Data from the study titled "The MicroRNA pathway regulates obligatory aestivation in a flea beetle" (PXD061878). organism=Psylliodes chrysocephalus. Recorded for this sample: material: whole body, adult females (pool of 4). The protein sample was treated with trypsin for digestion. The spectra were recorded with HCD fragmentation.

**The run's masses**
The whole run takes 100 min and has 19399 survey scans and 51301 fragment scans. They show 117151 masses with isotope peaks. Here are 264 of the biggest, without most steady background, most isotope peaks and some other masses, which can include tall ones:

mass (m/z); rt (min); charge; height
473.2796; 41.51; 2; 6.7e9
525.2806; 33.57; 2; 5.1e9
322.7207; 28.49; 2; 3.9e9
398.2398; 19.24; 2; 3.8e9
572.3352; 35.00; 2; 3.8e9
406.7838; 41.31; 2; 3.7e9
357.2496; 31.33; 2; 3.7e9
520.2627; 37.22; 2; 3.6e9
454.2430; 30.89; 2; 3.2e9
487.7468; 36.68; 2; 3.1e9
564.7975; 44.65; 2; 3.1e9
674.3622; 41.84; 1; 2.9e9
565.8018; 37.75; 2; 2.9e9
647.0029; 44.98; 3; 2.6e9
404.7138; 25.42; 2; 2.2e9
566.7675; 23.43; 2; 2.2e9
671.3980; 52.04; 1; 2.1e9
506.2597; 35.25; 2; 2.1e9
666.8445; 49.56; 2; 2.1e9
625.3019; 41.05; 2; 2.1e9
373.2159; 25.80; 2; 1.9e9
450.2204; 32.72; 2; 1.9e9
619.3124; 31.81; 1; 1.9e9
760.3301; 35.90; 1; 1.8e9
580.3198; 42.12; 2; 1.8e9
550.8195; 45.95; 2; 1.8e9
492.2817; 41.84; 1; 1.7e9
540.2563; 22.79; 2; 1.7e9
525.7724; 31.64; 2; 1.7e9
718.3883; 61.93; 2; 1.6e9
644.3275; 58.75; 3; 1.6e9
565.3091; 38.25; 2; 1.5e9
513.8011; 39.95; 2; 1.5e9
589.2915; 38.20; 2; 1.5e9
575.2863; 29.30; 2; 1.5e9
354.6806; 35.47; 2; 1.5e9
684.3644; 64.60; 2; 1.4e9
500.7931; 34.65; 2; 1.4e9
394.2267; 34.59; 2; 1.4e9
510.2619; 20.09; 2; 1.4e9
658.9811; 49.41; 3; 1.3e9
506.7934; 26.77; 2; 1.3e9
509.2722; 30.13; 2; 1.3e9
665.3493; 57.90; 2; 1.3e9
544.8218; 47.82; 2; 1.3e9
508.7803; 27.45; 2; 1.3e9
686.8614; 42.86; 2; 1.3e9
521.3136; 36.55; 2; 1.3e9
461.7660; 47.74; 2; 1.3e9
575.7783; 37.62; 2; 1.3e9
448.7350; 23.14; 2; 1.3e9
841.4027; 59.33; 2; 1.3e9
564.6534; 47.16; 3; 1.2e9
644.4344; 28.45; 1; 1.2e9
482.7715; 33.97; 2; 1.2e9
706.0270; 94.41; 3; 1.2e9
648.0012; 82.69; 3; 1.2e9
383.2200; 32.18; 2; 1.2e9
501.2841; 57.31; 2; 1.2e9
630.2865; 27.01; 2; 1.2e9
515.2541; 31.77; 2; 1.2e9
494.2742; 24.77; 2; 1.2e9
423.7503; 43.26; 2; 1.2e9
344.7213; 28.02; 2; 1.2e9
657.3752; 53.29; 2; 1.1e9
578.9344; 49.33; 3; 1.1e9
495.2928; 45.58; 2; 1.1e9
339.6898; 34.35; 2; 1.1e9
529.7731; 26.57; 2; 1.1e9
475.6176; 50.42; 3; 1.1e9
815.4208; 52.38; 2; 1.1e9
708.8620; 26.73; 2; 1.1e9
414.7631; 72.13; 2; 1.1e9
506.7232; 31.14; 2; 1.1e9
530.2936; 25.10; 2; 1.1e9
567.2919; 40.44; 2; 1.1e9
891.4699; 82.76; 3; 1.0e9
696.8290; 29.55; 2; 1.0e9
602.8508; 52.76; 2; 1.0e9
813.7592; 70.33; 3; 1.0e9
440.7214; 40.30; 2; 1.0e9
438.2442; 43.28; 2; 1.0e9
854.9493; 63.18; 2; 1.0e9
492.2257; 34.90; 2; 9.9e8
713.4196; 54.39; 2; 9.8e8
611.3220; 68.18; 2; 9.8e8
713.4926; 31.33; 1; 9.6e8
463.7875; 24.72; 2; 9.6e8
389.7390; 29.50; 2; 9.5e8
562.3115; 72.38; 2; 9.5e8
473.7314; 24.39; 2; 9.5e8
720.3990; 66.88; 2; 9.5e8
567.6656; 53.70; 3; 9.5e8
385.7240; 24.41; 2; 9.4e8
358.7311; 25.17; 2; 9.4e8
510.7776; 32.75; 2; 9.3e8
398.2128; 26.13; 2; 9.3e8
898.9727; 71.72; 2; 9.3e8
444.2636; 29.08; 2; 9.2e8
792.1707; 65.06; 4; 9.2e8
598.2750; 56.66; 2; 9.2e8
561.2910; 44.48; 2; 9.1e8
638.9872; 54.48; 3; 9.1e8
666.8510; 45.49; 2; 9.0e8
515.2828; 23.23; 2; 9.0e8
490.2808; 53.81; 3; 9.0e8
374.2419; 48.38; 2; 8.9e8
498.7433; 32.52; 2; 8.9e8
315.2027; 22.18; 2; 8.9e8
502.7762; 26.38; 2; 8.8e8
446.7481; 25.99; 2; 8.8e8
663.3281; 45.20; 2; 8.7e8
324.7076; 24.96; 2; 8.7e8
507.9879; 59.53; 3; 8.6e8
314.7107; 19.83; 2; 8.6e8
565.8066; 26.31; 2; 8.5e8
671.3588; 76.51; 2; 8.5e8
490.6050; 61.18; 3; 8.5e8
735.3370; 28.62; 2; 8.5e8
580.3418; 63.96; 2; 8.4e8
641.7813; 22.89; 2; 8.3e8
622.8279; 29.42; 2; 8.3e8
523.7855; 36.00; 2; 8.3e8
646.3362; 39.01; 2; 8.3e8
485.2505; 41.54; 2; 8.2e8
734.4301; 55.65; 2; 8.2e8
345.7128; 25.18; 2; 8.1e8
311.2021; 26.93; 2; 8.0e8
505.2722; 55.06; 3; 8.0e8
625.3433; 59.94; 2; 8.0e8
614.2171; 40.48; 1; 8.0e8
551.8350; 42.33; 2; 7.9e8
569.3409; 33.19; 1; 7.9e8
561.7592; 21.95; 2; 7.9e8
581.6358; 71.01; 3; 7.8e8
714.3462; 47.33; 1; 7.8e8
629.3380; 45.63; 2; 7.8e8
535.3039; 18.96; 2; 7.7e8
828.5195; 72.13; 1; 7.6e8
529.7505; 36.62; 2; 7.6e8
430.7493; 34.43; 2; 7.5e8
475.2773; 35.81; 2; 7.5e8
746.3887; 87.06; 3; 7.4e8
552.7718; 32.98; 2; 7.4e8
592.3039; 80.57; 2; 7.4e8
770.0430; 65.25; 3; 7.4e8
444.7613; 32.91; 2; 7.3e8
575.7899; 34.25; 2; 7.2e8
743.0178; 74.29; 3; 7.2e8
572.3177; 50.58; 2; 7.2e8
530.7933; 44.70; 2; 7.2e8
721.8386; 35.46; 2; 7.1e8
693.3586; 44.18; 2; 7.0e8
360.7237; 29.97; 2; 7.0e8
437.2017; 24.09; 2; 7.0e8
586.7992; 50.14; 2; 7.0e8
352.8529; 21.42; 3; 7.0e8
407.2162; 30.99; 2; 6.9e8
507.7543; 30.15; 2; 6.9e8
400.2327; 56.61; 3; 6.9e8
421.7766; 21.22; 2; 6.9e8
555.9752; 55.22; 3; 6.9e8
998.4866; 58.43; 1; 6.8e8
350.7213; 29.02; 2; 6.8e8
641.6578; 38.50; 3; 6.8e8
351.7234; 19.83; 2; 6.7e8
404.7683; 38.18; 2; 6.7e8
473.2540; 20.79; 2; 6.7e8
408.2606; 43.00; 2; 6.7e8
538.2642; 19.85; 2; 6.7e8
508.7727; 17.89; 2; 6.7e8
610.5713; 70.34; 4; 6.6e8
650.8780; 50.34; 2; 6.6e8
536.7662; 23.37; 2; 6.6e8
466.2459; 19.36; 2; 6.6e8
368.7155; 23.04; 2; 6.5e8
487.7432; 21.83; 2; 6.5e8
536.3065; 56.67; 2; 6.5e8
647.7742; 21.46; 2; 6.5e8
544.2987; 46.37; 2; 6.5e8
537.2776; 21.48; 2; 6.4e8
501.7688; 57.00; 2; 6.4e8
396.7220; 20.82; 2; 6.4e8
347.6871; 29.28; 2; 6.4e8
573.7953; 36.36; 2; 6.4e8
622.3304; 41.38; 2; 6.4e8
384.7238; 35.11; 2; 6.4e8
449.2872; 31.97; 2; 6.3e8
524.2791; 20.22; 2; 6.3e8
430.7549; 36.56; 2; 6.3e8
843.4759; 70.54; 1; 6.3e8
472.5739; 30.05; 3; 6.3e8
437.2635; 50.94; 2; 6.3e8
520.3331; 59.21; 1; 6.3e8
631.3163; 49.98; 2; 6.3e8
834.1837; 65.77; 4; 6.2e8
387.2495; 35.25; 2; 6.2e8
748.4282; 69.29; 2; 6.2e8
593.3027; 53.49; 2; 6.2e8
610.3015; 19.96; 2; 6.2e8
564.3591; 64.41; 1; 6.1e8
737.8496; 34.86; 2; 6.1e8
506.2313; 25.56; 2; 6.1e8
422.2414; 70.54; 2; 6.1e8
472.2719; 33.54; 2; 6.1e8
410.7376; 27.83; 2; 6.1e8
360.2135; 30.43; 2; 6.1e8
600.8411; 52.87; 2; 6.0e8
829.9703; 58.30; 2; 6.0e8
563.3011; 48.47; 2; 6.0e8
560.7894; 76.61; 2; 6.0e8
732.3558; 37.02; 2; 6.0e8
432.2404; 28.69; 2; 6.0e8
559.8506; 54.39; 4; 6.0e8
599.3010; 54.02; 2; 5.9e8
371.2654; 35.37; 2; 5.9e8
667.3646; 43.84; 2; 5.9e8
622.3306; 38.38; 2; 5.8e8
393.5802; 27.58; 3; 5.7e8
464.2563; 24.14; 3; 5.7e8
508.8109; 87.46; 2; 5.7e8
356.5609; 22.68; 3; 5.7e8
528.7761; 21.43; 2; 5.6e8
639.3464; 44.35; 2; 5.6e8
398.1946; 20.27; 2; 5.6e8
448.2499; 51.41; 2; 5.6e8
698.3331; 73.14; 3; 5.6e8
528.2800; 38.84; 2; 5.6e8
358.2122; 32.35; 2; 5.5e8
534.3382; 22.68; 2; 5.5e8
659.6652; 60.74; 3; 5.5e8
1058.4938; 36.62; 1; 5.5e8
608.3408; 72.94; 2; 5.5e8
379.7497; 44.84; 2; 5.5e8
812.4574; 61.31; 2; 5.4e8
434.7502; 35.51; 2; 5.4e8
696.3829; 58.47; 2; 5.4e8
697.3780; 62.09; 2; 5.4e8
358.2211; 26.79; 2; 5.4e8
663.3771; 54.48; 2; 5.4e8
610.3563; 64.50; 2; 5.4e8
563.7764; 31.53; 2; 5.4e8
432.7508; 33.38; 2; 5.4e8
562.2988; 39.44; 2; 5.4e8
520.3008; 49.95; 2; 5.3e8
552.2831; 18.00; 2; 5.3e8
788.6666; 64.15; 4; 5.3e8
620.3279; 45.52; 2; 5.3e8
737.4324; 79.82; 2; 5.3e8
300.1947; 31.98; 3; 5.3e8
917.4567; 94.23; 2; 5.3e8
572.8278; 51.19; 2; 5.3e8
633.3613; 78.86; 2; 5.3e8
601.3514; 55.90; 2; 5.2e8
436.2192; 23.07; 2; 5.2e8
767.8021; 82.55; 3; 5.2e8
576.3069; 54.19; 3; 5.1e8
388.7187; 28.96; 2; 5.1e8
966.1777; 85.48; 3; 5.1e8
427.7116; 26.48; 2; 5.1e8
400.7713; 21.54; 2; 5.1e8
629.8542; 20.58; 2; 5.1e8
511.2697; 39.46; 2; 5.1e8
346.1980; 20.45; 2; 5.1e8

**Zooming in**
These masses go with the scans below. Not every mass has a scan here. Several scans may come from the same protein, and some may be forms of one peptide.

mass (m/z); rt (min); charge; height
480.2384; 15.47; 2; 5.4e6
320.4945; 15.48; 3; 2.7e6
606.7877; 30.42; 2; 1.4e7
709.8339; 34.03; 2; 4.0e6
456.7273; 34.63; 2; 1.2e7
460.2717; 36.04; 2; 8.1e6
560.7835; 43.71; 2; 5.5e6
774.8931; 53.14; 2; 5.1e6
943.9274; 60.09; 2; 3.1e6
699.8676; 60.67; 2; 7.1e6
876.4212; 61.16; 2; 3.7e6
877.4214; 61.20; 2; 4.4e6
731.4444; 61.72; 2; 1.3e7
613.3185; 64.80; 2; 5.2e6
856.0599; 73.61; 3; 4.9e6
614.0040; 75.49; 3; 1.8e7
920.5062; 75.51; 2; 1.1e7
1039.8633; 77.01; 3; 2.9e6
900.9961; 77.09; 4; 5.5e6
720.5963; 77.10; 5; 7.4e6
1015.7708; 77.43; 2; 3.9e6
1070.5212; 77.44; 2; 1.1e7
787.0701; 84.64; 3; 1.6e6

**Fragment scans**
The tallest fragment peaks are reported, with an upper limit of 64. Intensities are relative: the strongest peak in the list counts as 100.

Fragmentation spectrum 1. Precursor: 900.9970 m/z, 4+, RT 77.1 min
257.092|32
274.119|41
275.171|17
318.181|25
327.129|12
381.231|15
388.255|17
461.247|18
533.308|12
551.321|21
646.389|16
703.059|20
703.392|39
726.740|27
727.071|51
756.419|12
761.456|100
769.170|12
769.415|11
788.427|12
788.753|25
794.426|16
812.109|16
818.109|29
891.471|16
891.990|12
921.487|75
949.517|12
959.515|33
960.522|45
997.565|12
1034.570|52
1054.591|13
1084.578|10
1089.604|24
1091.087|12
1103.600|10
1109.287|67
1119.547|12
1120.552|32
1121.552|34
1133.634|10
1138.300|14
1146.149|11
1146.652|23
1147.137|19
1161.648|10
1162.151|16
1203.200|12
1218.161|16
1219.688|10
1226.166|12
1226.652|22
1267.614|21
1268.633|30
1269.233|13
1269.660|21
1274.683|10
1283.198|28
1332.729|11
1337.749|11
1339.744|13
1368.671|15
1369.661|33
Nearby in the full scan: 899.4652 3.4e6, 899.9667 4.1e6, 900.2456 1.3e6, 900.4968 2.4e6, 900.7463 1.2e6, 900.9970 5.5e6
Best match: WSPN[Deamidated]DVLLHTLPLHHVHGIVNALLC[Carbamidomethyl]PLYIGAK at M+2 (confidence 60%); else WSPNDVLLHTLPLHHVHGIVNALLC[Carbamidomethyl]PLYIGAK at M+3 (confidence 30%)
A deamidated peptide is hard to tell from a heavier isotope of the unmodified one.
Source protein: Acyl-CoA synthetase family member 3, mitochondrial (PSYICH_LOCUS14897, A0A9P0GLV9)
Peak labels (top candidate): b2 (274.119), y3 (275.171), y7 2+ (381.231), y4 (388.255), y8 2+ (461.247), y5 (551.321), b20 3+ (756.419), y7 (761.456), b21 3+ (794.426), b22 3+ (818.109), y8 (921.487), y9 (1034.570), b19 2+ (1084.578), y30 3+ (1109.287), y31 3+ (1138.300), y21 2+ (1161.648), y21 2+ isotope (1162.151), b22 2+ (1226.652), b23-NH3 2+ (1274.683), b23 2+ (1283.198), y12 (1332.729), b24 2+ (1339.744)

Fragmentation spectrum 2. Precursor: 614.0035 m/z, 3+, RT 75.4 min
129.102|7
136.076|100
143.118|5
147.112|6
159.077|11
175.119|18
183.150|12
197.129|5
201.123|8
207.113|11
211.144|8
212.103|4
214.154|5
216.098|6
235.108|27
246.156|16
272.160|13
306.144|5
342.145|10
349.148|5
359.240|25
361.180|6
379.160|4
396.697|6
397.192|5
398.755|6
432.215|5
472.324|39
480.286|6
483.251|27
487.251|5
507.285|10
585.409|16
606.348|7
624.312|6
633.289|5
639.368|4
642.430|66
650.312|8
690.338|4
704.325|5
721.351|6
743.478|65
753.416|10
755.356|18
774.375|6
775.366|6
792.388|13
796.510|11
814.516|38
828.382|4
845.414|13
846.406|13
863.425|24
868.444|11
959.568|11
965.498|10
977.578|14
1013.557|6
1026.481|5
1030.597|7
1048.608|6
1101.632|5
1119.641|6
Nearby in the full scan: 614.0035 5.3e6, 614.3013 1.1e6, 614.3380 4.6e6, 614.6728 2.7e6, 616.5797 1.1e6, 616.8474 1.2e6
Best match: TGLTNYAAAYATGLLLAR (confidence 99%)
Source protein: Large ribosomal subunit protein uL18 (PSYICH_LOCUS7835, A0A9P0G8F7)
Peak labels: imm(Y) (136.076), b2 (159.077), y1 (175.119), int. YA-CO (207.113), int. TN (216.098), int. YA (235.108), y2 (246.156), b3 (272.160), int. YAA (306.144), int. NYA (349.148), y3 (359.240), int. TNY (379.160), y8-H2O 2+ (398.755), y4 (472.324), y9-H2O 2+ (480.286), b5 (487.251), y5 (585.409), b6-NH3 (633.289), y6 (642.430), b6 (650.312), b7-NH3 (704.325), b7 (721.351), y7 (743.478), b8-H2O (774.375), b8-NH3 (775.366), b8 (792.388), y8-H2O (796.510), y8 (814.516), b9-H2O (845.414), b9-NH3 (846.406), b9 (863.425), y9-H2O (959.568), y9 (977.578), b10 (1026.481), y10-H2O (1030.597), y10 (1048.608), y11-H2O (1101.632), y11 (1119.641)

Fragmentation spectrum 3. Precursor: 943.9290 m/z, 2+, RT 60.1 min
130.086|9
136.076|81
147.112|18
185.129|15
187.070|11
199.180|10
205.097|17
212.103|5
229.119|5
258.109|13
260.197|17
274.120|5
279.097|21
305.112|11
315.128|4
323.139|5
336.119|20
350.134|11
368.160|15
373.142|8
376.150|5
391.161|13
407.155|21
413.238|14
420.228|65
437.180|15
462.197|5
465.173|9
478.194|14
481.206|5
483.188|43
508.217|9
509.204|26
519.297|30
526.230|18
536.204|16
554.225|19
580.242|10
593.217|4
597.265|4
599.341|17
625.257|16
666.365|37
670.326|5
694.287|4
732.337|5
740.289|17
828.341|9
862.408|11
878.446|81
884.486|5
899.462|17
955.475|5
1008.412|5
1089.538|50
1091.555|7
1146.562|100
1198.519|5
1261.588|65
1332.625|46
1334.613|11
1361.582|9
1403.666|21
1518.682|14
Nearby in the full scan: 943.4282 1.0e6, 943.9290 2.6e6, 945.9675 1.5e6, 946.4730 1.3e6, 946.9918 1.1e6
Best match: FGYDAADGPNPDFVC[Carbamidomethyl]LK at M+1 (confidence 99%)
Source protein: Pyridoxal phosphate homeostasis protein (PSYICH_LOCUS14875, A0A9P0D9E5)
Peak labels: y1-NH3 (130.086), imm(Y) (136.076), y1 (147.112), int. DA (187.070), b2 (205.097), int. PN (212.103), int. DAA (258.109), y2 (260.197), int. C[Carbamidomethyl]L (274.120), int. YD (279.097), int. AADG (315.128), int. GYD (336.119), int. YDA (350.134), b3 (368.160), int. GYDA (407.155), y3 (420.228), b4-H2O (465.173), b4 (483.188), y4 (519.297), a5 (526.230), b5 (554.225), a6 (597.265), b6 (625.257), y5 (666.365), int. PDFVC[Carbamidomethyl]L (732.337), b7 (740.289), y7 (878.446), b10 (1008.412), y9 (1089.538), y10 (1146.562), y11 (1261.588), y12 (1332.625), y13 (1403.666), y14 (1518.682)

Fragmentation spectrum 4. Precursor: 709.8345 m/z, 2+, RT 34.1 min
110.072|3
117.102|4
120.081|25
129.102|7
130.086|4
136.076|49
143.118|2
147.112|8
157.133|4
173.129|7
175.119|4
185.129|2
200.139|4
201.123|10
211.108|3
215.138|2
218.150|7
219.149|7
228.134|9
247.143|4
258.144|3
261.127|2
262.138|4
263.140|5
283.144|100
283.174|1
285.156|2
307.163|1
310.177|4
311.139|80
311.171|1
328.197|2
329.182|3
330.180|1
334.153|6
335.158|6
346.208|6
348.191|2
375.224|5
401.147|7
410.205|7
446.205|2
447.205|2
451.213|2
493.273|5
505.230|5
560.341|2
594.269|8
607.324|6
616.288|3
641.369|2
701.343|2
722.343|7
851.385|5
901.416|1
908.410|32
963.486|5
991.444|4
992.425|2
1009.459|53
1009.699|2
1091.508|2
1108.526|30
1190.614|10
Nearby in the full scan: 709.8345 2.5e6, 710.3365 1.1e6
Best match: YFVTGEDNFQAK (confidence 99%)
Source protein: Fibronectin type-III domain-containing protein (PSYICH_LOCUS2309, A0A9P0CHU6)
Peak labels: imm(F) (120.081), y1-H2O (129.102), y1-NH3 (130.086), imm(Y) (136.076), y1 (147.112), y2-H2O (200.139), y2-NH3 (201.123), y2 (218.150), int. FV-CO (219.149), int. FV (247.143), int. VTG (258.144), a2 (283.144), b2 (311.139), y3-H2O (328.197), y3-NH3 (329.182), int. FVT-H2O (330.180), y3 (346.208), int. FVT (348.191), b3 (410.205), y4 (493.273), y9 2+ (505.230), y5 (607.324), y6 (722.343), y7 (851.385), y8 (908.410), y9-H2O (991.444), y9-NH3 (992.425), y9 (1009.459), y10-NH3 (1091.508), y10 (1108.526)

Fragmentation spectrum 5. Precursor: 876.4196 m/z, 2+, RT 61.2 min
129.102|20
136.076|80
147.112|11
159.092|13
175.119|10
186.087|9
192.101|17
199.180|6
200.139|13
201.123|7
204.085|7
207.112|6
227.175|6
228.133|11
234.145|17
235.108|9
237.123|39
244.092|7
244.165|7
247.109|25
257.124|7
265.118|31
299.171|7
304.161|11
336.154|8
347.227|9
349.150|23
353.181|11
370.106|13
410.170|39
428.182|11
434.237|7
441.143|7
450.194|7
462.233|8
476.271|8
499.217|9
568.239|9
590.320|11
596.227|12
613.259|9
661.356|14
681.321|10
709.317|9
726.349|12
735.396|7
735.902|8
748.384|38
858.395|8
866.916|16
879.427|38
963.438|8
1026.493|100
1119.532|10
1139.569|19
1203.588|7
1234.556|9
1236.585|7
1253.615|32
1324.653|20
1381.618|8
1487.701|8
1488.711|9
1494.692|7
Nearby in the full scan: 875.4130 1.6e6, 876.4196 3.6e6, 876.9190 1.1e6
Best match: YTYANIFMSANELSK (confidence 99%)
Source protein: Acyl-CoA synthetase family member 3, mitochondrial (PSYICH_LOCUS14897, A0A9P0GLV9)
Peak labels: y1-H2O (129.102), imm(Y) (136.076), y1 (147.112), int. AN (186.087), int. NI-CO (200.139), int. LS (201.123), int. YA-CO (207.112), int. NI (228.133), y2 (234.145), int. YA (235.108), a2 (237.123), int. NE (244.092), b2-H2O (247.109), b2 (265.118), int. ANI (299.171), int. TYA (336.154), y3 (347.227), int. YAN (349.150), b3-H2O (410.170), b3 (428.182), int. TYAN (450.194), int. YANI (462.233), y4 (476.271), b4 (499.217), y5 (590.320), b5-NH3 (596.227), b5 (613.259), y6 (661.356), b6-NH3 (709.317), b6 (726.349), y7 (748.384), y8 (879.427), y9 (1026.493), y10 (1139.569), y11-NH3 (1236.585), y11 (1253.615), y12 (1324.653), y13 (1487.701), y13 isotope (1488.711)

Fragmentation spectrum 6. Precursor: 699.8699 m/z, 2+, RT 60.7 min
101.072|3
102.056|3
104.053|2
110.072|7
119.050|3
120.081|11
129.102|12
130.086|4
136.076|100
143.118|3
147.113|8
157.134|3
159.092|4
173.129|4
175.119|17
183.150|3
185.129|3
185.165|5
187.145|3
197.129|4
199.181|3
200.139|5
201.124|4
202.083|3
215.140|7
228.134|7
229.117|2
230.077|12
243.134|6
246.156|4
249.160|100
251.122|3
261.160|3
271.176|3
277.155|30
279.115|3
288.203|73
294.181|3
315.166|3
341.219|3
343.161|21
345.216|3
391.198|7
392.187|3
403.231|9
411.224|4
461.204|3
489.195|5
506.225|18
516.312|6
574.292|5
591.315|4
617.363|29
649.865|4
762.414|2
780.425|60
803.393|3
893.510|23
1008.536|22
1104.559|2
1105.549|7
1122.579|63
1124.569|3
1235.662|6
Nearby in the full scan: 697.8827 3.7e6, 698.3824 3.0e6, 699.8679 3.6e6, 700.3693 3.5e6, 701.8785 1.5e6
Best match: YLNDLYTLDIR (confidence 99%)
Source protein: Fibronectin type-III domain-containing protein (PSYICH_LOCUS4394, A0A9P0CJL8)
Peak labels: imm(Y) (136.076), y1 (175.119), int. TL-CO (187.145), int. TL-H2O (197.129), int. LN-CO (200.139), int. DL-CO (201.124), int. ND-CO (202.083), int. TL (215.140), int. LN (228.134), int. DL (229.117), int. ND (230.077), a2 (249.160), y2-NH3 (271.176), b2 (277.155), y2 (288.203), int. LND (343.161), b3 (391.198), y3 (403.231), b4-NH3 (489.195), b4 (506.225), y4 (516.312), y5 (617.363), y6-H2O (762.414), y6 (780.425), y7 (893.510), y8 (1008.536), y9-H2O (1104.559), y9-NH3 (1105.549), y9 (1122.579), y10 (1235.662)

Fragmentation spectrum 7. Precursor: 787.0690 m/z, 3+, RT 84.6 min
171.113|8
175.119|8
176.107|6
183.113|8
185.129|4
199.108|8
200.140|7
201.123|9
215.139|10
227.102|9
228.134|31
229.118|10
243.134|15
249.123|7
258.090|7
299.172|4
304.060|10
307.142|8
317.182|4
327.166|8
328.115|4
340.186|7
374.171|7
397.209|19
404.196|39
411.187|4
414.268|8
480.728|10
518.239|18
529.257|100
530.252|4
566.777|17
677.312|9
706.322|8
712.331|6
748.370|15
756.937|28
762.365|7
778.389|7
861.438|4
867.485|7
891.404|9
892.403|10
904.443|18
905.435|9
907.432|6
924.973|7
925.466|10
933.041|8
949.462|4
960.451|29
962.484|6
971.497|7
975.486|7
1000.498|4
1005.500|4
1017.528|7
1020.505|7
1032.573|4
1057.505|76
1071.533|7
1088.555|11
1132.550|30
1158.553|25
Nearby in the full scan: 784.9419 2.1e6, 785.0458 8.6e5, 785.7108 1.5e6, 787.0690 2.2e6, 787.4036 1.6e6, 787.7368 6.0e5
Best match: LNIGDYLDIAITPPDSWNSVR (confidence 90%)
Source protein: 18 kDa Sin3-associated polypeptide (PSYICH_LOCUS9394, A0A9P0CVM8)
Peak labels: int. IG (171.113), y1 (175.119), int. IA (185.129), int. TP (199.108), a2 (200.140), int. LD-CO (201.123), int. IT (215.139), b2 (228.134), int. LD (229.118), int. TPPD (411.187), y8 2+ (480.728), y9 2+ (529.257), y6 (748.370), b8 (904.443), y8 (960.451), b9-NH3 (1000.498), b9 (1017.528), y9 (1057.505), b10-NH3 (1071.533), b10 (1088.555), y10 (1158.553)

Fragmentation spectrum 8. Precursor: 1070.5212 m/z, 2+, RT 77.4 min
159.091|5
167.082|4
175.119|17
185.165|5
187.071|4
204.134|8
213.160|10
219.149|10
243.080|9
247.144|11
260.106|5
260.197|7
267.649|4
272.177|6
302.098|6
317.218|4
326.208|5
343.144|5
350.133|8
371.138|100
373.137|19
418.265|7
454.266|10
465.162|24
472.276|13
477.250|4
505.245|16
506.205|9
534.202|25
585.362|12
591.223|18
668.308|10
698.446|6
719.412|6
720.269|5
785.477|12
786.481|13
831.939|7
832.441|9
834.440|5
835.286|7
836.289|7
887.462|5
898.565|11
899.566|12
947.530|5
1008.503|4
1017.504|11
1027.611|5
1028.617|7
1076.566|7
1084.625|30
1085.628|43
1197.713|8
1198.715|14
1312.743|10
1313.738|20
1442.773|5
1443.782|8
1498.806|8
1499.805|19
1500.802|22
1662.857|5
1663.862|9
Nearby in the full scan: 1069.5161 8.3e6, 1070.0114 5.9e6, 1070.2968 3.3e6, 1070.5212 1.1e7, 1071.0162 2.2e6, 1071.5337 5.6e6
Best match: FVLN[Deamidated]DC[Carbamidomethyl]SNLELDGLMTIGK (confidence 50%); else FVLNDC[Carbamidomethyl]SN[Deamidated]LELDGLMTIGK (confidence 30%); else FVLNDC[Carbamidomethyl]SNLELDGLMTIGK at M+1 (confidence 5%)
A deamidated peptide is hard to tell from a heavier isotope of the unmodified one.
Source protein: Pyridoxal phosphate homeostasis protein (PSYICH_LOCUS14875, A0A9P0D9E5)
Peak labels (top candidate): y2 (204.134), a2 (219.149), b2 (247.144), y3 (317.218), y4 (418.265), y7 (719.412), y8 (834.440), y9 (947.530), y10 (1076.566)

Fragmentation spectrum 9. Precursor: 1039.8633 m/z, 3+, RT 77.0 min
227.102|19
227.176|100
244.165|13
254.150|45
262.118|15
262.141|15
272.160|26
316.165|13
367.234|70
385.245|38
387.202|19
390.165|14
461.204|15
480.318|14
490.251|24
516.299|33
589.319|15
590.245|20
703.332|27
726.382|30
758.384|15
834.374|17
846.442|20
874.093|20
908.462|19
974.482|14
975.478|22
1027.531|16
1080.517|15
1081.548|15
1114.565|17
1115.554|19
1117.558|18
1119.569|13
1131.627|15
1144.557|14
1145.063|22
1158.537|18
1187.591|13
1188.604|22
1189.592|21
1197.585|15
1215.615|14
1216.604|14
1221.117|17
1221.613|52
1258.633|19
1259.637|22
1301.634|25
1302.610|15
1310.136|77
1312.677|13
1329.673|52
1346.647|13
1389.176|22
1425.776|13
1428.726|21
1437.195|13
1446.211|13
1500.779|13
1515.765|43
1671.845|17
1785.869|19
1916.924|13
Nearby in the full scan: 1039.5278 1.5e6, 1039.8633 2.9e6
Best match: LLISAPEYAELMNGVSVNTSSTLHVLDDK at M+1 (confidence 98%)
Source protein: Acyl-CoA synthetase family member 3, mitochondrial (PSYICH_LOCUS14897, A0A9P0GLV9)
Peak labels: b2 (227.176), int. ISA-H2O (254.150), y2 (262.141), int. ISA (272.160), int. LISA (385.245), int. PEY (390.165), int. APEY (461.204), b5-H2O (480.318), y4 (490.251), y5 (589.319), int. PEYAE (590.245), int. PEYAEL (703.332), y6 (726.382), y14 2+ (758.384), y9 (1027.531), y10 (1114.565), y21 2+ (1115.554), y11 (1215.615), y24-NH3 2+ (1301.634), y24 2+ (1310.136), y12 (1329.673), y26 2+ (1389.176), y13 (1428.726), y27-NH3 2+ (1437.195), y14 (1515.765), y16 (1671.845), y17 (1785.869), y18 (1916.924)

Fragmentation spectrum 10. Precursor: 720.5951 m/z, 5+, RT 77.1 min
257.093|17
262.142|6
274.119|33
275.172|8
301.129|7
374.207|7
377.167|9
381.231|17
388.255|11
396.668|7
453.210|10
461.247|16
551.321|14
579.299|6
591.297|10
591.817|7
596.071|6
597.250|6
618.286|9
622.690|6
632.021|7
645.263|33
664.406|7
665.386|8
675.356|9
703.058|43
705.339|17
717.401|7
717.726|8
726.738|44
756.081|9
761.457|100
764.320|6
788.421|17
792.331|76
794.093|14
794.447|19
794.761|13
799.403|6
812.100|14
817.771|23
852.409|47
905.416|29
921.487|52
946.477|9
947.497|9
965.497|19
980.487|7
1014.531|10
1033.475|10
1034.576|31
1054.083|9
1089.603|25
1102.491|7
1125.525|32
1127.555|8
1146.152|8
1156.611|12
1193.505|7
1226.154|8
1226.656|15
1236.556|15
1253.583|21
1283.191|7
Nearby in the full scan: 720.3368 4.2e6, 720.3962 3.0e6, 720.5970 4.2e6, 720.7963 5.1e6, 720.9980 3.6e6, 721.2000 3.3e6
Best match: WSPN[Deamidated]DVLLHTLPLHHVHGIVNALLC[Carbamidomethyl]PLYIGAK (confidence 40%); else WSPNDVLLHTLPLHHVHGIVN[Deamidated]ALLC[Carbamidomethyl]PLYIGAK (confidence 30%); else WSPNDVLLHTLPLHHVHGIVNALLC[Carbamidomethyl]PLYIGAK at M+1 (confidence 10%); else something else (confidence 20%)
Source protein: Acyl-CoA synthetase family member 3, mitochondrial (PSYICH_LOCUS14897, A0A9P0GLV9), if the peptide is right
Peak labels (top candidate): b2 (274.119), y3 (275.172), int. PLY (374.207), y7 2+ (381.231), y4 (388.255), y8 2+ (461.247), y5 (551.321), y6 (664.406), y7 (761.457), y8 (921.487), y9 (1034.576), b22 2+ (1226.656), b23 2+ (1283.191)

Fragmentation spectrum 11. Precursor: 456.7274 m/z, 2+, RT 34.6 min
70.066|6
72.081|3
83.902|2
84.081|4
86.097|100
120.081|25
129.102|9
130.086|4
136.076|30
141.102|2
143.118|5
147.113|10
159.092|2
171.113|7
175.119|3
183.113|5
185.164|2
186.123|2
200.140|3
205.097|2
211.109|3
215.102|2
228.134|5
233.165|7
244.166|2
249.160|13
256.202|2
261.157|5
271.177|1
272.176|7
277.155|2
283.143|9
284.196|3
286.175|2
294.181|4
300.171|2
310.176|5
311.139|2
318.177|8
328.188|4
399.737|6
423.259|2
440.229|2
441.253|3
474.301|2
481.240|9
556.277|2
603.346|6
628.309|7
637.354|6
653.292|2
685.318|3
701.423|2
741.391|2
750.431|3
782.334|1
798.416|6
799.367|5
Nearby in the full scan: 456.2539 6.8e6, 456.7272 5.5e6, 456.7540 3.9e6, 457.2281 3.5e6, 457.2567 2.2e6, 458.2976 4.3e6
Best match: LNEDFFK (confidence 99%)
Source protein: Uncharacterized protein (PSYICH_LOCUS15522, A0A9P0D767)
Peak labels: imm(K-NH3) (84.081), imm(L/I) (86.097), imm(F) (120.081), y1-H2O (129.102), y1-NH3 (130.086), y1 (147.113), a2 (200.140), b2-NH3 (211.109), b2 (228.134), y2-NH3 (277.155), y2 (294.181), y3 (441.253), y4 (556.277), y5 (685.318), y6-NH3 (782.334), y6 (799.367)

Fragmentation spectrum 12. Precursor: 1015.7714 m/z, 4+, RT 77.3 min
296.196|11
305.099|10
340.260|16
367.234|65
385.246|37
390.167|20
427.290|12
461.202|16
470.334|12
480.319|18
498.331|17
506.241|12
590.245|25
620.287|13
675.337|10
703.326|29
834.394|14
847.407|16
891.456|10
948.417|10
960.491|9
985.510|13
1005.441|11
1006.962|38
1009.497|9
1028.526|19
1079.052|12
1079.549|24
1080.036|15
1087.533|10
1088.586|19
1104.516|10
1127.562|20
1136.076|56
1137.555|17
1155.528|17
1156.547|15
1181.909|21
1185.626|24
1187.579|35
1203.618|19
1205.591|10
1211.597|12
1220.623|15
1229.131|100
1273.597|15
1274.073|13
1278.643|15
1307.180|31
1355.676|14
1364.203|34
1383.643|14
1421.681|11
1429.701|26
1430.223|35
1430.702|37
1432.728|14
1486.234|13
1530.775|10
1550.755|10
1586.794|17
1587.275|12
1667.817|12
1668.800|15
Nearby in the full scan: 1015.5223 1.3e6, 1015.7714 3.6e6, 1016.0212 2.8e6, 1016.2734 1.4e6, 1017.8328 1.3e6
Best match: LLISAPEYAELMNGVSVNTSSTLHVLDDKLNLNC[Carbamidomethyl]AQK at M+2 (confidence 98%)
Source protein: Acyl-CoA synthetase family member 3, mitochondrial (PSYICH_LOCUS14897, A0A9P0GLV9)
Peak labels: b3 (340.260), int. LISA (385.246), int. PEY (390.167), b4 (427.290), int. APEY (461.202), a5 (470.334), b5-H2O (480.319), b5 (498.331), y4 (506.241), int. PEYAE (590.245), y5 (620.287), int. PEYAEL (703.326), y7 (847.407), y8 (960.491), y18 2+ (1028.526), y19 2+ (1079.052), y19 2+ isotope (1079.549), y9 (1088.586), y20-NH3 2+ (1127.562), y20 2+ (1136.076), y21 2+ (1185.626), y32 3+ (1187.579), y10 (1203.618), y22-NH3 2+ (1220.623), y22 2+ (1229.131), y23 2+ (1278.643), y24 2+ (1307.180), y25-NH3 2+ (1355.676), y25 2+ (1364.203), y26 2+ (1429.701), y27 2+ (1486.234), y13 (1530.775), y28 2+ (1550.755), y30 2+ (1667.817)

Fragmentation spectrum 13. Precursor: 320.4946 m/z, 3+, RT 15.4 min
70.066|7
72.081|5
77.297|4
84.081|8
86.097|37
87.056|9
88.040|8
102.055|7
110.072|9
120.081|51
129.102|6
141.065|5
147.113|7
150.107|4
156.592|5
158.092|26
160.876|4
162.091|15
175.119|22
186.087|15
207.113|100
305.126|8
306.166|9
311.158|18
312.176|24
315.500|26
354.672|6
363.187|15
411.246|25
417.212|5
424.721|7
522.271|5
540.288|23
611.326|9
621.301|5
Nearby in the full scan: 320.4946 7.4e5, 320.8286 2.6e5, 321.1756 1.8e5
Best match: SFNAEVHR (confidence 99%)
Source protein: Large ribosomal subunit protein uL18 (PSYICH_LOCUS7835, A0A9P0G8F7)
Peak labels: imm(V) (72.081), imm(N) (87.056), imm(E) (102.055), imm(H) (110.072), imm(F) (120.081), y2 2+ (156.592), y1-NH3 (158.092), y1 (175.119), int. NA (186.087), a2 (207.113), y5 2+ (306.166), y2 (312.176), y6-NH3 2+ (354.672), y6 2+ (363.187), y3 (411.246), y4 (540.288), y5 (611.326)

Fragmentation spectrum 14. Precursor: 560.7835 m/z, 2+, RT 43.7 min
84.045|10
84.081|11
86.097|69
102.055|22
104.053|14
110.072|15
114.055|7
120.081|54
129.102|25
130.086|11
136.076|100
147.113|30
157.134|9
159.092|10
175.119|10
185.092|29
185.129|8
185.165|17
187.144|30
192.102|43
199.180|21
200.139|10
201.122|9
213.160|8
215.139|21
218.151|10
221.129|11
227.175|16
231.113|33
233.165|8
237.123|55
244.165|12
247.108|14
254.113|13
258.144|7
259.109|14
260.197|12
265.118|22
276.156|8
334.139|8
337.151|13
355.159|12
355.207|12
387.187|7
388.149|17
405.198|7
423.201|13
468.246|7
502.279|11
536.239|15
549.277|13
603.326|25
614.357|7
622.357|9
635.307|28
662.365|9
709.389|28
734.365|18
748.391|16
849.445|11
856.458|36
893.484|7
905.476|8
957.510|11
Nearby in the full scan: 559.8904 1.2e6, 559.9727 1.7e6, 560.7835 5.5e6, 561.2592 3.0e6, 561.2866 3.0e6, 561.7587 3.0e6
Best match: [Acetyl]-AASTIVMEEK (confidence 99%)
Source protein: 18 kDa Sin3-associated polypeptide (PSYICH_LOCUS9394, A0A9P0CVM8)
Peak labels: imm(E-H2O) (84.045), imm(K-NH3) (84.081), imm(L/I) (86.097), imm(E) (102.055), imm(M) (104.053), b1 (114.055), y1-H2O (129.102), y1-NH3 (130.086), y1 (147.113), b2 (185.092), b3-H2O (254.113), y2-H2O (258.144), y2 (276.156), b4-H2O (355.159), y3-H2O (387.187), y3 (405.198), b5-H2O (468.246), y4 (536.239), y5 (635.307), y6 (748.391), y7 (849.445)

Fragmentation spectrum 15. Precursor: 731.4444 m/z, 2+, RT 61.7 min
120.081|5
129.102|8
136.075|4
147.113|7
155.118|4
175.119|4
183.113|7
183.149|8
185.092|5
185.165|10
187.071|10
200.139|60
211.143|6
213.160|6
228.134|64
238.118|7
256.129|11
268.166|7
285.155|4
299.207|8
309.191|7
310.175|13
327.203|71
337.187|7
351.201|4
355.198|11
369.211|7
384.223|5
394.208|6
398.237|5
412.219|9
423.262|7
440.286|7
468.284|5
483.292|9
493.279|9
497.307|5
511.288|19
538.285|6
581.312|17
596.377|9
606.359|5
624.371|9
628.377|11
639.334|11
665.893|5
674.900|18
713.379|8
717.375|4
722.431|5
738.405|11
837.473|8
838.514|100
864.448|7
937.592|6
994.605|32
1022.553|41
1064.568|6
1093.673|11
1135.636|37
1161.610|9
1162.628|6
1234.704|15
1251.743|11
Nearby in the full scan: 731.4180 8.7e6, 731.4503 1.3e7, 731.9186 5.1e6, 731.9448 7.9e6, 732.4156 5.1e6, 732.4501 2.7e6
Best match: IPGTVGVPLPGVSIR (confidence 99%)
Source protein: Acyl-CoA synthetase family member 3, mitochondrial (PSYICH_LOCUS14897, A0A9P0GLV9)
Peak labels: y1 (175.119), a2 (183.149), b2 (211.143), int. PGT-H2O (238.118), int. PGT (256.129), b3 (268.166), b4-H2O (351.201), int. PGTV (355.198), b4 (369.211), int. PGTVG (412.219), b5 (468.284), int. PGTVGV (511.288), a7 (596.377), b7-H2O (606.359), b7 (624.371), y6 (628.377), y14-H2O 2+ (665.893), y14 2+ (674.900), parent-H2O 2+ (722.431), y8 (838.514), y10 (994.605), y11 (1093.673), y13-NH3 (1234.704), y13 (1251.743)
Looks chimeric with: NLVIGQVVTDIYK (2+), giving y1 (147.113), b2 (228.134), y2 (310.175), b3 (327.203), y3 (423.262), b4 (440.286), b5 (497.307), y4 (538.285), y5 (639.334), y6 (738.405), y7 (837.473), y9 (1022.553), y10 (1135.636)

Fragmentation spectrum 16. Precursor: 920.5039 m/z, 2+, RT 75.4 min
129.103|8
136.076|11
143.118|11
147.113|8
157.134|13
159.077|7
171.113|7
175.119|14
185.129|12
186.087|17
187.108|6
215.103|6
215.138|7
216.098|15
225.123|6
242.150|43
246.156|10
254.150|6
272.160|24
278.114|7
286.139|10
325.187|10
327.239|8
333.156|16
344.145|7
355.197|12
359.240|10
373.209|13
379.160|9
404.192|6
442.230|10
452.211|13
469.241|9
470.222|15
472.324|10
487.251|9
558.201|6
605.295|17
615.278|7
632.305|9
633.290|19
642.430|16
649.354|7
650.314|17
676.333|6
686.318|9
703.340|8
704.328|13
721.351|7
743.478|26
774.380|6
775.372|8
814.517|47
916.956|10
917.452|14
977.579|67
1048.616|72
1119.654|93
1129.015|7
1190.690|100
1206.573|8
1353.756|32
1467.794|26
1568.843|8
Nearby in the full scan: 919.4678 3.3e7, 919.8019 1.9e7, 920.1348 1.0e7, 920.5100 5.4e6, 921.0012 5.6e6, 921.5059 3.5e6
Same neutral mass as scan 2, in a different charge state and at about the same time. Recurring here: scan 2's y3, y4, y6, y7, y8, y9, y10 and y11.
Best match: TGLTNYAAAYATGLLLAR (confidence 99%)
Source protein: Large ribosomal subunit protein uL18 (PSYICH_LOCUS7835, A0A9P0G8F7)
Peak labels: imm(Y) (136.076), int. GL-CO (143.118), int. LA-CO (157.134), b2 (159.077), int. GL (171.113), y1 (175.119), int. LA (185.129), int. LT (215.138), int. TN (216.098), y2 (246.156), b3-H2O (254.150), b3 (272.160), int. NY (278.114), b4-H2O (355.197), y3 (359.240), b4 (373.209), int. TNY (379.160), b5-H2O (469.241), b5-NH3 (470.222), y4 (472.324), b5 (487.251), b6-H2O (632.305), b6-NH3 (633.290), y6 (642.430), b6 (650.314), b7-H2O (703.340), b7-NH3 (704.328), b7 (721.351), y7 (743.478), b8-H2O (774.380), y8 (814.517), y9 (977.579), y10 (1048.616), y11 (1119.654), y12 (1190.690), y13 (1353.756), y14 (1467.794), y15 (1568.843)

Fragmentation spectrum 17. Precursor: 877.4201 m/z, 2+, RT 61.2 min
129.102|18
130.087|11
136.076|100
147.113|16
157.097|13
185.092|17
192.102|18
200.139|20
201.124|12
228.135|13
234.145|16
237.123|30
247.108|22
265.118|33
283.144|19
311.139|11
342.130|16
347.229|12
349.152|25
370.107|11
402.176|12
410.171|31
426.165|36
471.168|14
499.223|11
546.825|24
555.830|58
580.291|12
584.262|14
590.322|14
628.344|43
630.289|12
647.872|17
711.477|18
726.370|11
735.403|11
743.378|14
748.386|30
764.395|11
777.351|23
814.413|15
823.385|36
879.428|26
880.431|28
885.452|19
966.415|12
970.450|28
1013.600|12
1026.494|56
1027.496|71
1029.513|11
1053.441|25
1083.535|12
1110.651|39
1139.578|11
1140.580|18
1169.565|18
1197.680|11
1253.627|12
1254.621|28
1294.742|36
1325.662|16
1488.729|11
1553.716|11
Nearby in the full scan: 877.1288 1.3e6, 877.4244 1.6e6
Best match: YTYANIFMSANELSK at M+2 (confidence 65%); else YTYAN[Deamidated]IFMSANELSK at M+1 (confidence 30%)
A deamidated peptide is hard to tell from a heavier isotope of the unmodified one.
Source protein: Acyl-CoA synthetase family member 3, mitochondrial (PSYICH_LOCUS14897, A0A9P0GLV9)
Peak labels (top candidate): y1-H2O (129.102), y1-NH3 (130.087), imm(Y) (136.076), y1 (147.113), y2 (234.145), a2 (237.123), b2-H2O (247.108), b2 (265.118), y3 (347.229), int. YAN (349.152), b3-H2O (410.171), b4 (499.223), y7 (748.386), y8 (879.428), y8 isotope (880.431), y9 (1026.494), y9 isotope (1027.496), y10 (1139.578), y10 isotope (1140.580), y11 (1253.627), y11 isotope (1254.621)

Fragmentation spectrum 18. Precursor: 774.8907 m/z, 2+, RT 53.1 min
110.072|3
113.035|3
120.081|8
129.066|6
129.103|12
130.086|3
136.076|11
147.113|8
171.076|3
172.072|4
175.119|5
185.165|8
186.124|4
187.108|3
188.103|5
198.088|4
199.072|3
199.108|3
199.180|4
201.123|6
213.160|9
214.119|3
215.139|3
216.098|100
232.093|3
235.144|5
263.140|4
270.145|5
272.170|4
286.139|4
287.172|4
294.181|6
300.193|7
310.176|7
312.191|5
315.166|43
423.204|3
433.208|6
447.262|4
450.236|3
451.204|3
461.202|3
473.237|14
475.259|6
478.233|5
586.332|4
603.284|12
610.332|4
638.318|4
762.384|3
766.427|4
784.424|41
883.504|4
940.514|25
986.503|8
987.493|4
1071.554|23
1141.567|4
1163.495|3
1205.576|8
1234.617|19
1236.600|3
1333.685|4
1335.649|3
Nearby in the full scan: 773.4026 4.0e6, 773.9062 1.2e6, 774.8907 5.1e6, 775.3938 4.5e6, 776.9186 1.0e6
Best match: TNVYMGVPTIYYK (confidence 99%)
Source protein: Acyl-CoA synthetase family member 3, mitochondrial (PSYICH_LOCUS14897, A0A9P0GLV9)
Peak labels: y1-H2O (129.103), y1-NH3 (130.086), imm(Y) (136.076), y1 (147.113), int. NV-CO (186.124), a2 (188.103), b2-H2O (198.088), b2-NH3 (199.072), int. PT (199.108), int. NV (214.119), int. TI (215.139), b2 (216.098), int. VY-CO (235.144), int. VY (263.140), a3 (287.172), int. PTI-H2O (294.181), y2 (310.176), int. PTI (312.191), b3 (315.166), a4 (450.236), int. VYMG (451.204), b4-NH3 (461.202), y3 (473.237), b4 (478.233), int. PTIYY (638.318), y6 (784.424), y8 (940.514), y9 (1071.554), y10 (1234.617), y11 (1333.685)

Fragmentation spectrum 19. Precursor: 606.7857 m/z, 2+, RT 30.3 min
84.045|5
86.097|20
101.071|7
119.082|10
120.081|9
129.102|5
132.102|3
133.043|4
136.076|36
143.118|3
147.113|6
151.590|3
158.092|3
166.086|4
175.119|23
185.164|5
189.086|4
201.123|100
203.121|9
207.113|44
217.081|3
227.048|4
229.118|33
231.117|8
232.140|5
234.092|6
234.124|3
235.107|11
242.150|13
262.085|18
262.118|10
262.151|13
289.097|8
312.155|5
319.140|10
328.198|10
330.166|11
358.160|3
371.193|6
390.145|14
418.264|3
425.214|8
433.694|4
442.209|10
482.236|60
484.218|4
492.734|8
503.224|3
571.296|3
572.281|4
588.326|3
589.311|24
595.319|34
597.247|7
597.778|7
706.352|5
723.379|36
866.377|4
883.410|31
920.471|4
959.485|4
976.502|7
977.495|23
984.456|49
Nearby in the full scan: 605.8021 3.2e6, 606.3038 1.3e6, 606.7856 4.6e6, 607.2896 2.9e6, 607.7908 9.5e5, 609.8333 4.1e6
Best match: DITC[Carbamidomethyl]QIGYSR (confidence 99%)
Source protein: Large ribosomal subunit protein uL18 (PSYICH_LOCUS7835, A0A9P0G8F7)
Peak labels: imm(Q-NH3) (84.045), imm(L/I) (86.097), imm(Q) (101.071), imm(C(cam)) (133.043), imm(Y) (136.076), y1-NH3 (158.092), y1 (175.119), a2 (201.123), b2 (229.118), int. TC[Carbamidomethyl]-CO (234.092), int. QI (242.150), int. TC[Carbamidomethyl] (262.085), y2 (262.151), int. C[Carbamidomethyl]Q (289.097), b3-H2O (312.155), b3 (330.166), int. TC[Carbamidomethyl]Q (390.145), y3 (425.214), y7-NH3 2+ (433.694), y7 2+ (442.209), y4 (482.236), y8-NH3 2+ (484.218), y8 2+ (492.734), y5 (595.319), parent-H2O 2+ (597.778), y6-NH3 (706.352), y6 (723.379), y7-NH3 (866.377), y7 (883.410), y8 (984.456)

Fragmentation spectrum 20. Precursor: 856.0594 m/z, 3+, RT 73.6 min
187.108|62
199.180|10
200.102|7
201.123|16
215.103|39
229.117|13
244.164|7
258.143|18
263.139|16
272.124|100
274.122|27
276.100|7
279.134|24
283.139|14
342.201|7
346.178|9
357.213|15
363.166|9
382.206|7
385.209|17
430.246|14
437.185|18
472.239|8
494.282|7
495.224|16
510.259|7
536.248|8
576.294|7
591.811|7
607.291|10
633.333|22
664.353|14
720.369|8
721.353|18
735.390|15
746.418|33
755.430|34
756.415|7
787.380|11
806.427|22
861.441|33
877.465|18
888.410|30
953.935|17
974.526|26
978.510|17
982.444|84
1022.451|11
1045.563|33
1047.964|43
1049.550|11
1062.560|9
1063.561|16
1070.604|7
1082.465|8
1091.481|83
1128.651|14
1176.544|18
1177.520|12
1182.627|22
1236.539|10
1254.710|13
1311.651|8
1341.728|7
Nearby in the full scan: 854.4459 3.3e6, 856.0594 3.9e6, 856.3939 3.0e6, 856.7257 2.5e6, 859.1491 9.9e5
Best match: DVGLSMGMSDDFEHAIDLGSTNVR (confidence 99%)
Source protein: Pyridoxal phosphate homeostasis protein (PSYICH_LOCUS14875, A0A9P0D9E5)
Peak labels: a2 (187.108), int. LS (201.123), b2 (215.103), int. ID (229.117), int. GLS (258.143), b3 (272.124), int. SMG (276.100), int. IDL (342.201), a4 (357.213), b4 (385.209), b5 (472.239), y11 2+ (591.811), y6 (633.333), y13-NH3 2+ (721.353), y7 (746.418), y14 2+ (787.380), y8 (861.441), y16 2+ (888.410), y17 2+ (953.935), y9 (974.526), y18 2+ (982.444), y10 (1045.563), y19 2+ (1047.964), y20-H2O 2+ (1082.465), y20 2+ (1091.481), y22 2+ (1176.544), y11 (1182.627)

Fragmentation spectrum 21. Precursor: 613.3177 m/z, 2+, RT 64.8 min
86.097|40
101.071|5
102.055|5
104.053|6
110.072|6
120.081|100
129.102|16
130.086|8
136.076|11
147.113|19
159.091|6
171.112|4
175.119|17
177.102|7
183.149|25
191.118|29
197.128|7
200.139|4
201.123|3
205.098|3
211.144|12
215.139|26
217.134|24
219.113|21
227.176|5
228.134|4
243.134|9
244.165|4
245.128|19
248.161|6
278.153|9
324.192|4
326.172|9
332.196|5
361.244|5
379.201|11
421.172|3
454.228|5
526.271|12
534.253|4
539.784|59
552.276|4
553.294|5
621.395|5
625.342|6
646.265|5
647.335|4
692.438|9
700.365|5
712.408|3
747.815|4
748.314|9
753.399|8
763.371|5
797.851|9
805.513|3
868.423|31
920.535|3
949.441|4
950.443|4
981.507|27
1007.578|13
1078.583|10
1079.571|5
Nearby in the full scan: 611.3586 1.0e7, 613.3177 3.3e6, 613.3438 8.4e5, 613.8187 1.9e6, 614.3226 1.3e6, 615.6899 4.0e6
Best match: FPLDQVFTMK (confidence 99%)
Source protein: Protein kinase C (PSYICH_LOCUS7979, A0A9P0CYZ8)
Peak labels: imm(L/I) (86.097), imm(Q) (101.071), imm(M) (104.053), imm(F) (120.081), y1-H2O (129.102), y1-NH3 (130.086), y1 (147.113), int. PL-CO (183.149), int. QV-CO (200.139), int. PL (211.144), a2 (217.134), int. QV (228.134), b2 (245.128), y2 (278.153), int. PLD (326.172), y3 (379.201), int. PLDQ (454.228), y4 (526.271), y9 2+ (539.784), int. PLDQV (553.294), y5 (625.342), b6 (700.365), y6 (753.399), y7 (868.423), y8 (981.507)
Looks chimeric with: FASDIAFLITK (2+), giving b2 (219.113), y2 (248.161), y3 (361.244), b4 (421.172), b5 (534.253), y5 (621.395), y6 (692.438), y7 (805.513), y9 (1007.578), b10 (1079.571)

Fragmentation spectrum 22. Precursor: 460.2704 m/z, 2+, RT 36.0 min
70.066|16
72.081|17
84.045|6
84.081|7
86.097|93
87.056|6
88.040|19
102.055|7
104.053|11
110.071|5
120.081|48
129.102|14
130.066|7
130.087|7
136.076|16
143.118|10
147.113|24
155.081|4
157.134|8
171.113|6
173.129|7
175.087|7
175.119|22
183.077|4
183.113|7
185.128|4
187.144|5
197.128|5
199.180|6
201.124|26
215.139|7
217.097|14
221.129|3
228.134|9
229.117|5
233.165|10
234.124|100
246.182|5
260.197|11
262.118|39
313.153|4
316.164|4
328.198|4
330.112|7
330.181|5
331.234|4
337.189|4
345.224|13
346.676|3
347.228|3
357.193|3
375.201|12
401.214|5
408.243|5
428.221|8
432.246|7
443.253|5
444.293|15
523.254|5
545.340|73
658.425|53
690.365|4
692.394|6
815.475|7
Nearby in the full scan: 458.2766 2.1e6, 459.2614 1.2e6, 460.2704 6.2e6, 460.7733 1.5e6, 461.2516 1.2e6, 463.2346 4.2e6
Best match: NFITVAVR (confidence 99%)
Source protein: Fibronectin type-III domain-containing protein (PSYICH_LOCUS2309, A0A9P0CHU6)
Peak labels: imm(V) (72.081), imm(L/I) (86.097), a1 (87.056), imm(F) (120.081), int. VA-CO (143.118), int. VA (171.113), int. TV-CO (173.129), y1 (175.119), int. TV-H2O (183.113), int. IT-CO (187.144), int. IT-H2O (197.128), int. TV (201.124), int. IT (215.139), a2 (234.124), b2 (262.118), y3-NH3 (328.198), y3 (345.224), b3-H2O (357.193), b3 (375.201), y4 (444.293), y5 (545.340), y6 (658.425)

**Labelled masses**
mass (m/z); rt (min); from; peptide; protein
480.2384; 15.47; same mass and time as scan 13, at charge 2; SFNAEVHR; Large ribosomal subunit protein uL18 (A0A9P0G8F7)
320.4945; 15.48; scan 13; SFNAEVHR; Large ribosomal subunit protein uL18 (A0A9P0G8F7)
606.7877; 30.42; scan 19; DITC[Carbamidomethyl]QIGYSR; Large ribosomal subunit protein uL18 (A0A9P0G8F7)
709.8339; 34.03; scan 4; YFVTGEDNFQAK; Fibronectin type-III domain-containing protein (A0A9P0CHU6)
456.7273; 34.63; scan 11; LNEDFFK; Uncharacterized protein (A0A9P0D767)
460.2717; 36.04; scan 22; NFITVAVR; Fibronectin type-III domain-containing protein (A0A9P0CHU6)
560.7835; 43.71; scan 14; [Acetyl]-AASTIVMEEK; 18 kDa Sin3-associated polypeptide (A0A9P0CVM8)
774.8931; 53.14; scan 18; TNVYMGVPTIYYK; Acyl-CoA synthetase family member 3, mitochondrial (A0A9P0GLV9)
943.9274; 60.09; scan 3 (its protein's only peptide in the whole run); FGYDAADGPNPDFVC[Carbamidomethyl]LK at M+1; Pyridoxal phosphate homeostasis protein (A0A9P0D9E5) (rests on one peptide)
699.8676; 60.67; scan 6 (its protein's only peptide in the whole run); YLNDLYTLDIR; Fibronectin type-III domain-containing protein (A0A9P0CJL8) (rests on one peptide)
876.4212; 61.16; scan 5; YTYANIFMSANELSK; Acyl-CoA synthetase family member 3, mitochondrial (A0A9P0GLV9)
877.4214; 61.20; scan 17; YTYANIFMSANELSK at M+2 (uncertain); Acyl-CoA synthetase family member 3, mitochondrial (A0A9P0GLV9)
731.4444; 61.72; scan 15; IPGTVGVPLPGVSIR; Acyl-CoA synthetase family member 3, mitochondrial (A0A9P0GLV9)
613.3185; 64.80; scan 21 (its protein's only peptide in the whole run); FPLDQVFTMK; Protein kinase C (A0A9P0CYZ8) (rests on one peptide)
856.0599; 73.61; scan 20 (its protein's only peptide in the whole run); DVGLSMGMSDDFEHAIDLGSTNVR; Pyridoxal phosphate homeostasis protein (A0A9P0D9E5) (rests on one peptide)
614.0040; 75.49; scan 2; TGLTNYAAAYATGLLLAR; Large ribosomal subunit protein uL18 (A0A9P0G8F7)
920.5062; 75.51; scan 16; TGLTNYAAAYATGLLLAR; Large ribosomal subunit protein uL18 (A0A9P0G8F7)
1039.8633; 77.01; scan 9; LLISAPEYAELMNGVSVNTSSTLHVLDDK at M+1; Acyl-CoA synthetase family member 3, mitochondrial (A0A9P0GLV9)
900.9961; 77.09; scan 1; WSPN[Deamidated]DVLLHTLPLHHVHGIVNALLC[Carbamidomethyl]PLYIGAK at M+2 (uncertain); Acyl-CoA synthetase family member 3, mitochondrial (A0A9P0GLV9)
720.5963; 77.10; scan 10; WSPN[Deamidated]DVLLHTLPLHHVHGIVNALLC[Carbamidomethyl]PLYIGAK (only a guess); Acyl-CoA synthetase family member 3, mitochondrial (A0A9P0GLV9), if the peptide is right
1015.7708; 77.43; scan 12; LLISAPEYAELMNGVSVNTSSTLHVLDDKLNLNC[Carbamidomethyl]AQK at M+2; Acyl-CoA synthetase family member 3, mitochondrial (A0A9P0GLV9)
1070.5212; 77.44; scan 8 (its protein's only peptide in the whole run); FVLN[Deamidated]DC[Carbamidomethyl]SNLELDGLMTIGK (uncertain); Pyridoxal phosphate homeostasis protein (A0A9P0D9E5) (rests on one peptide)
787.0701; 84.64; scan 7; LNIGDYLDIAITPPDSWNSVR; 18 kDa Sin3-associated polypeptide (A0A9P0CVM8)

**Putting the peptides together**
- Scans 1, 5, 9, 12, 15, 17 and 18: 6 peptides of Acyl-CoA synthetase family member 3, mitochondrial (PSYICH_LOCUS14897, A0A9P0GLV9). These scans cover residues 58-72, 133-169, 226-257, 285-297 and 372-386 of its 577 residues. Scan 10 may belong here too.
- Scans 2, 13, 16 and 19: 3 peptides of Large ribosomal subunit protein uL18 (PSYICH_LOCUS7835, A0A9P0G8F7). These scans cover residues 59-68, 90-107 and 189-196 of its 298 residues.
- Scans 3, 8 and 20: 3 peptides of Pyridoxal phosphate homeostasis protein (PSYICH_LOCUS14875, A0A9P0D9E5). These scans cover residues 174-209 and 225-248 of its 264 residues.
- Scans 4 and 22: 2 peptides of Fibronectin type-III domain-containing protein (PSYICH_LOCUS2309, A0A9P0CHU6). These scans cover residues 107-114 and 177-188 of its 381 residues.
- Scans 7 and 14: 2 peptides of 18 kDa Sin3-associated polypeptide (PSYICH_LOCUS9394, A0A9P0CVM8). These scans cover residues 2-11 and 123-143 of its 157 residues.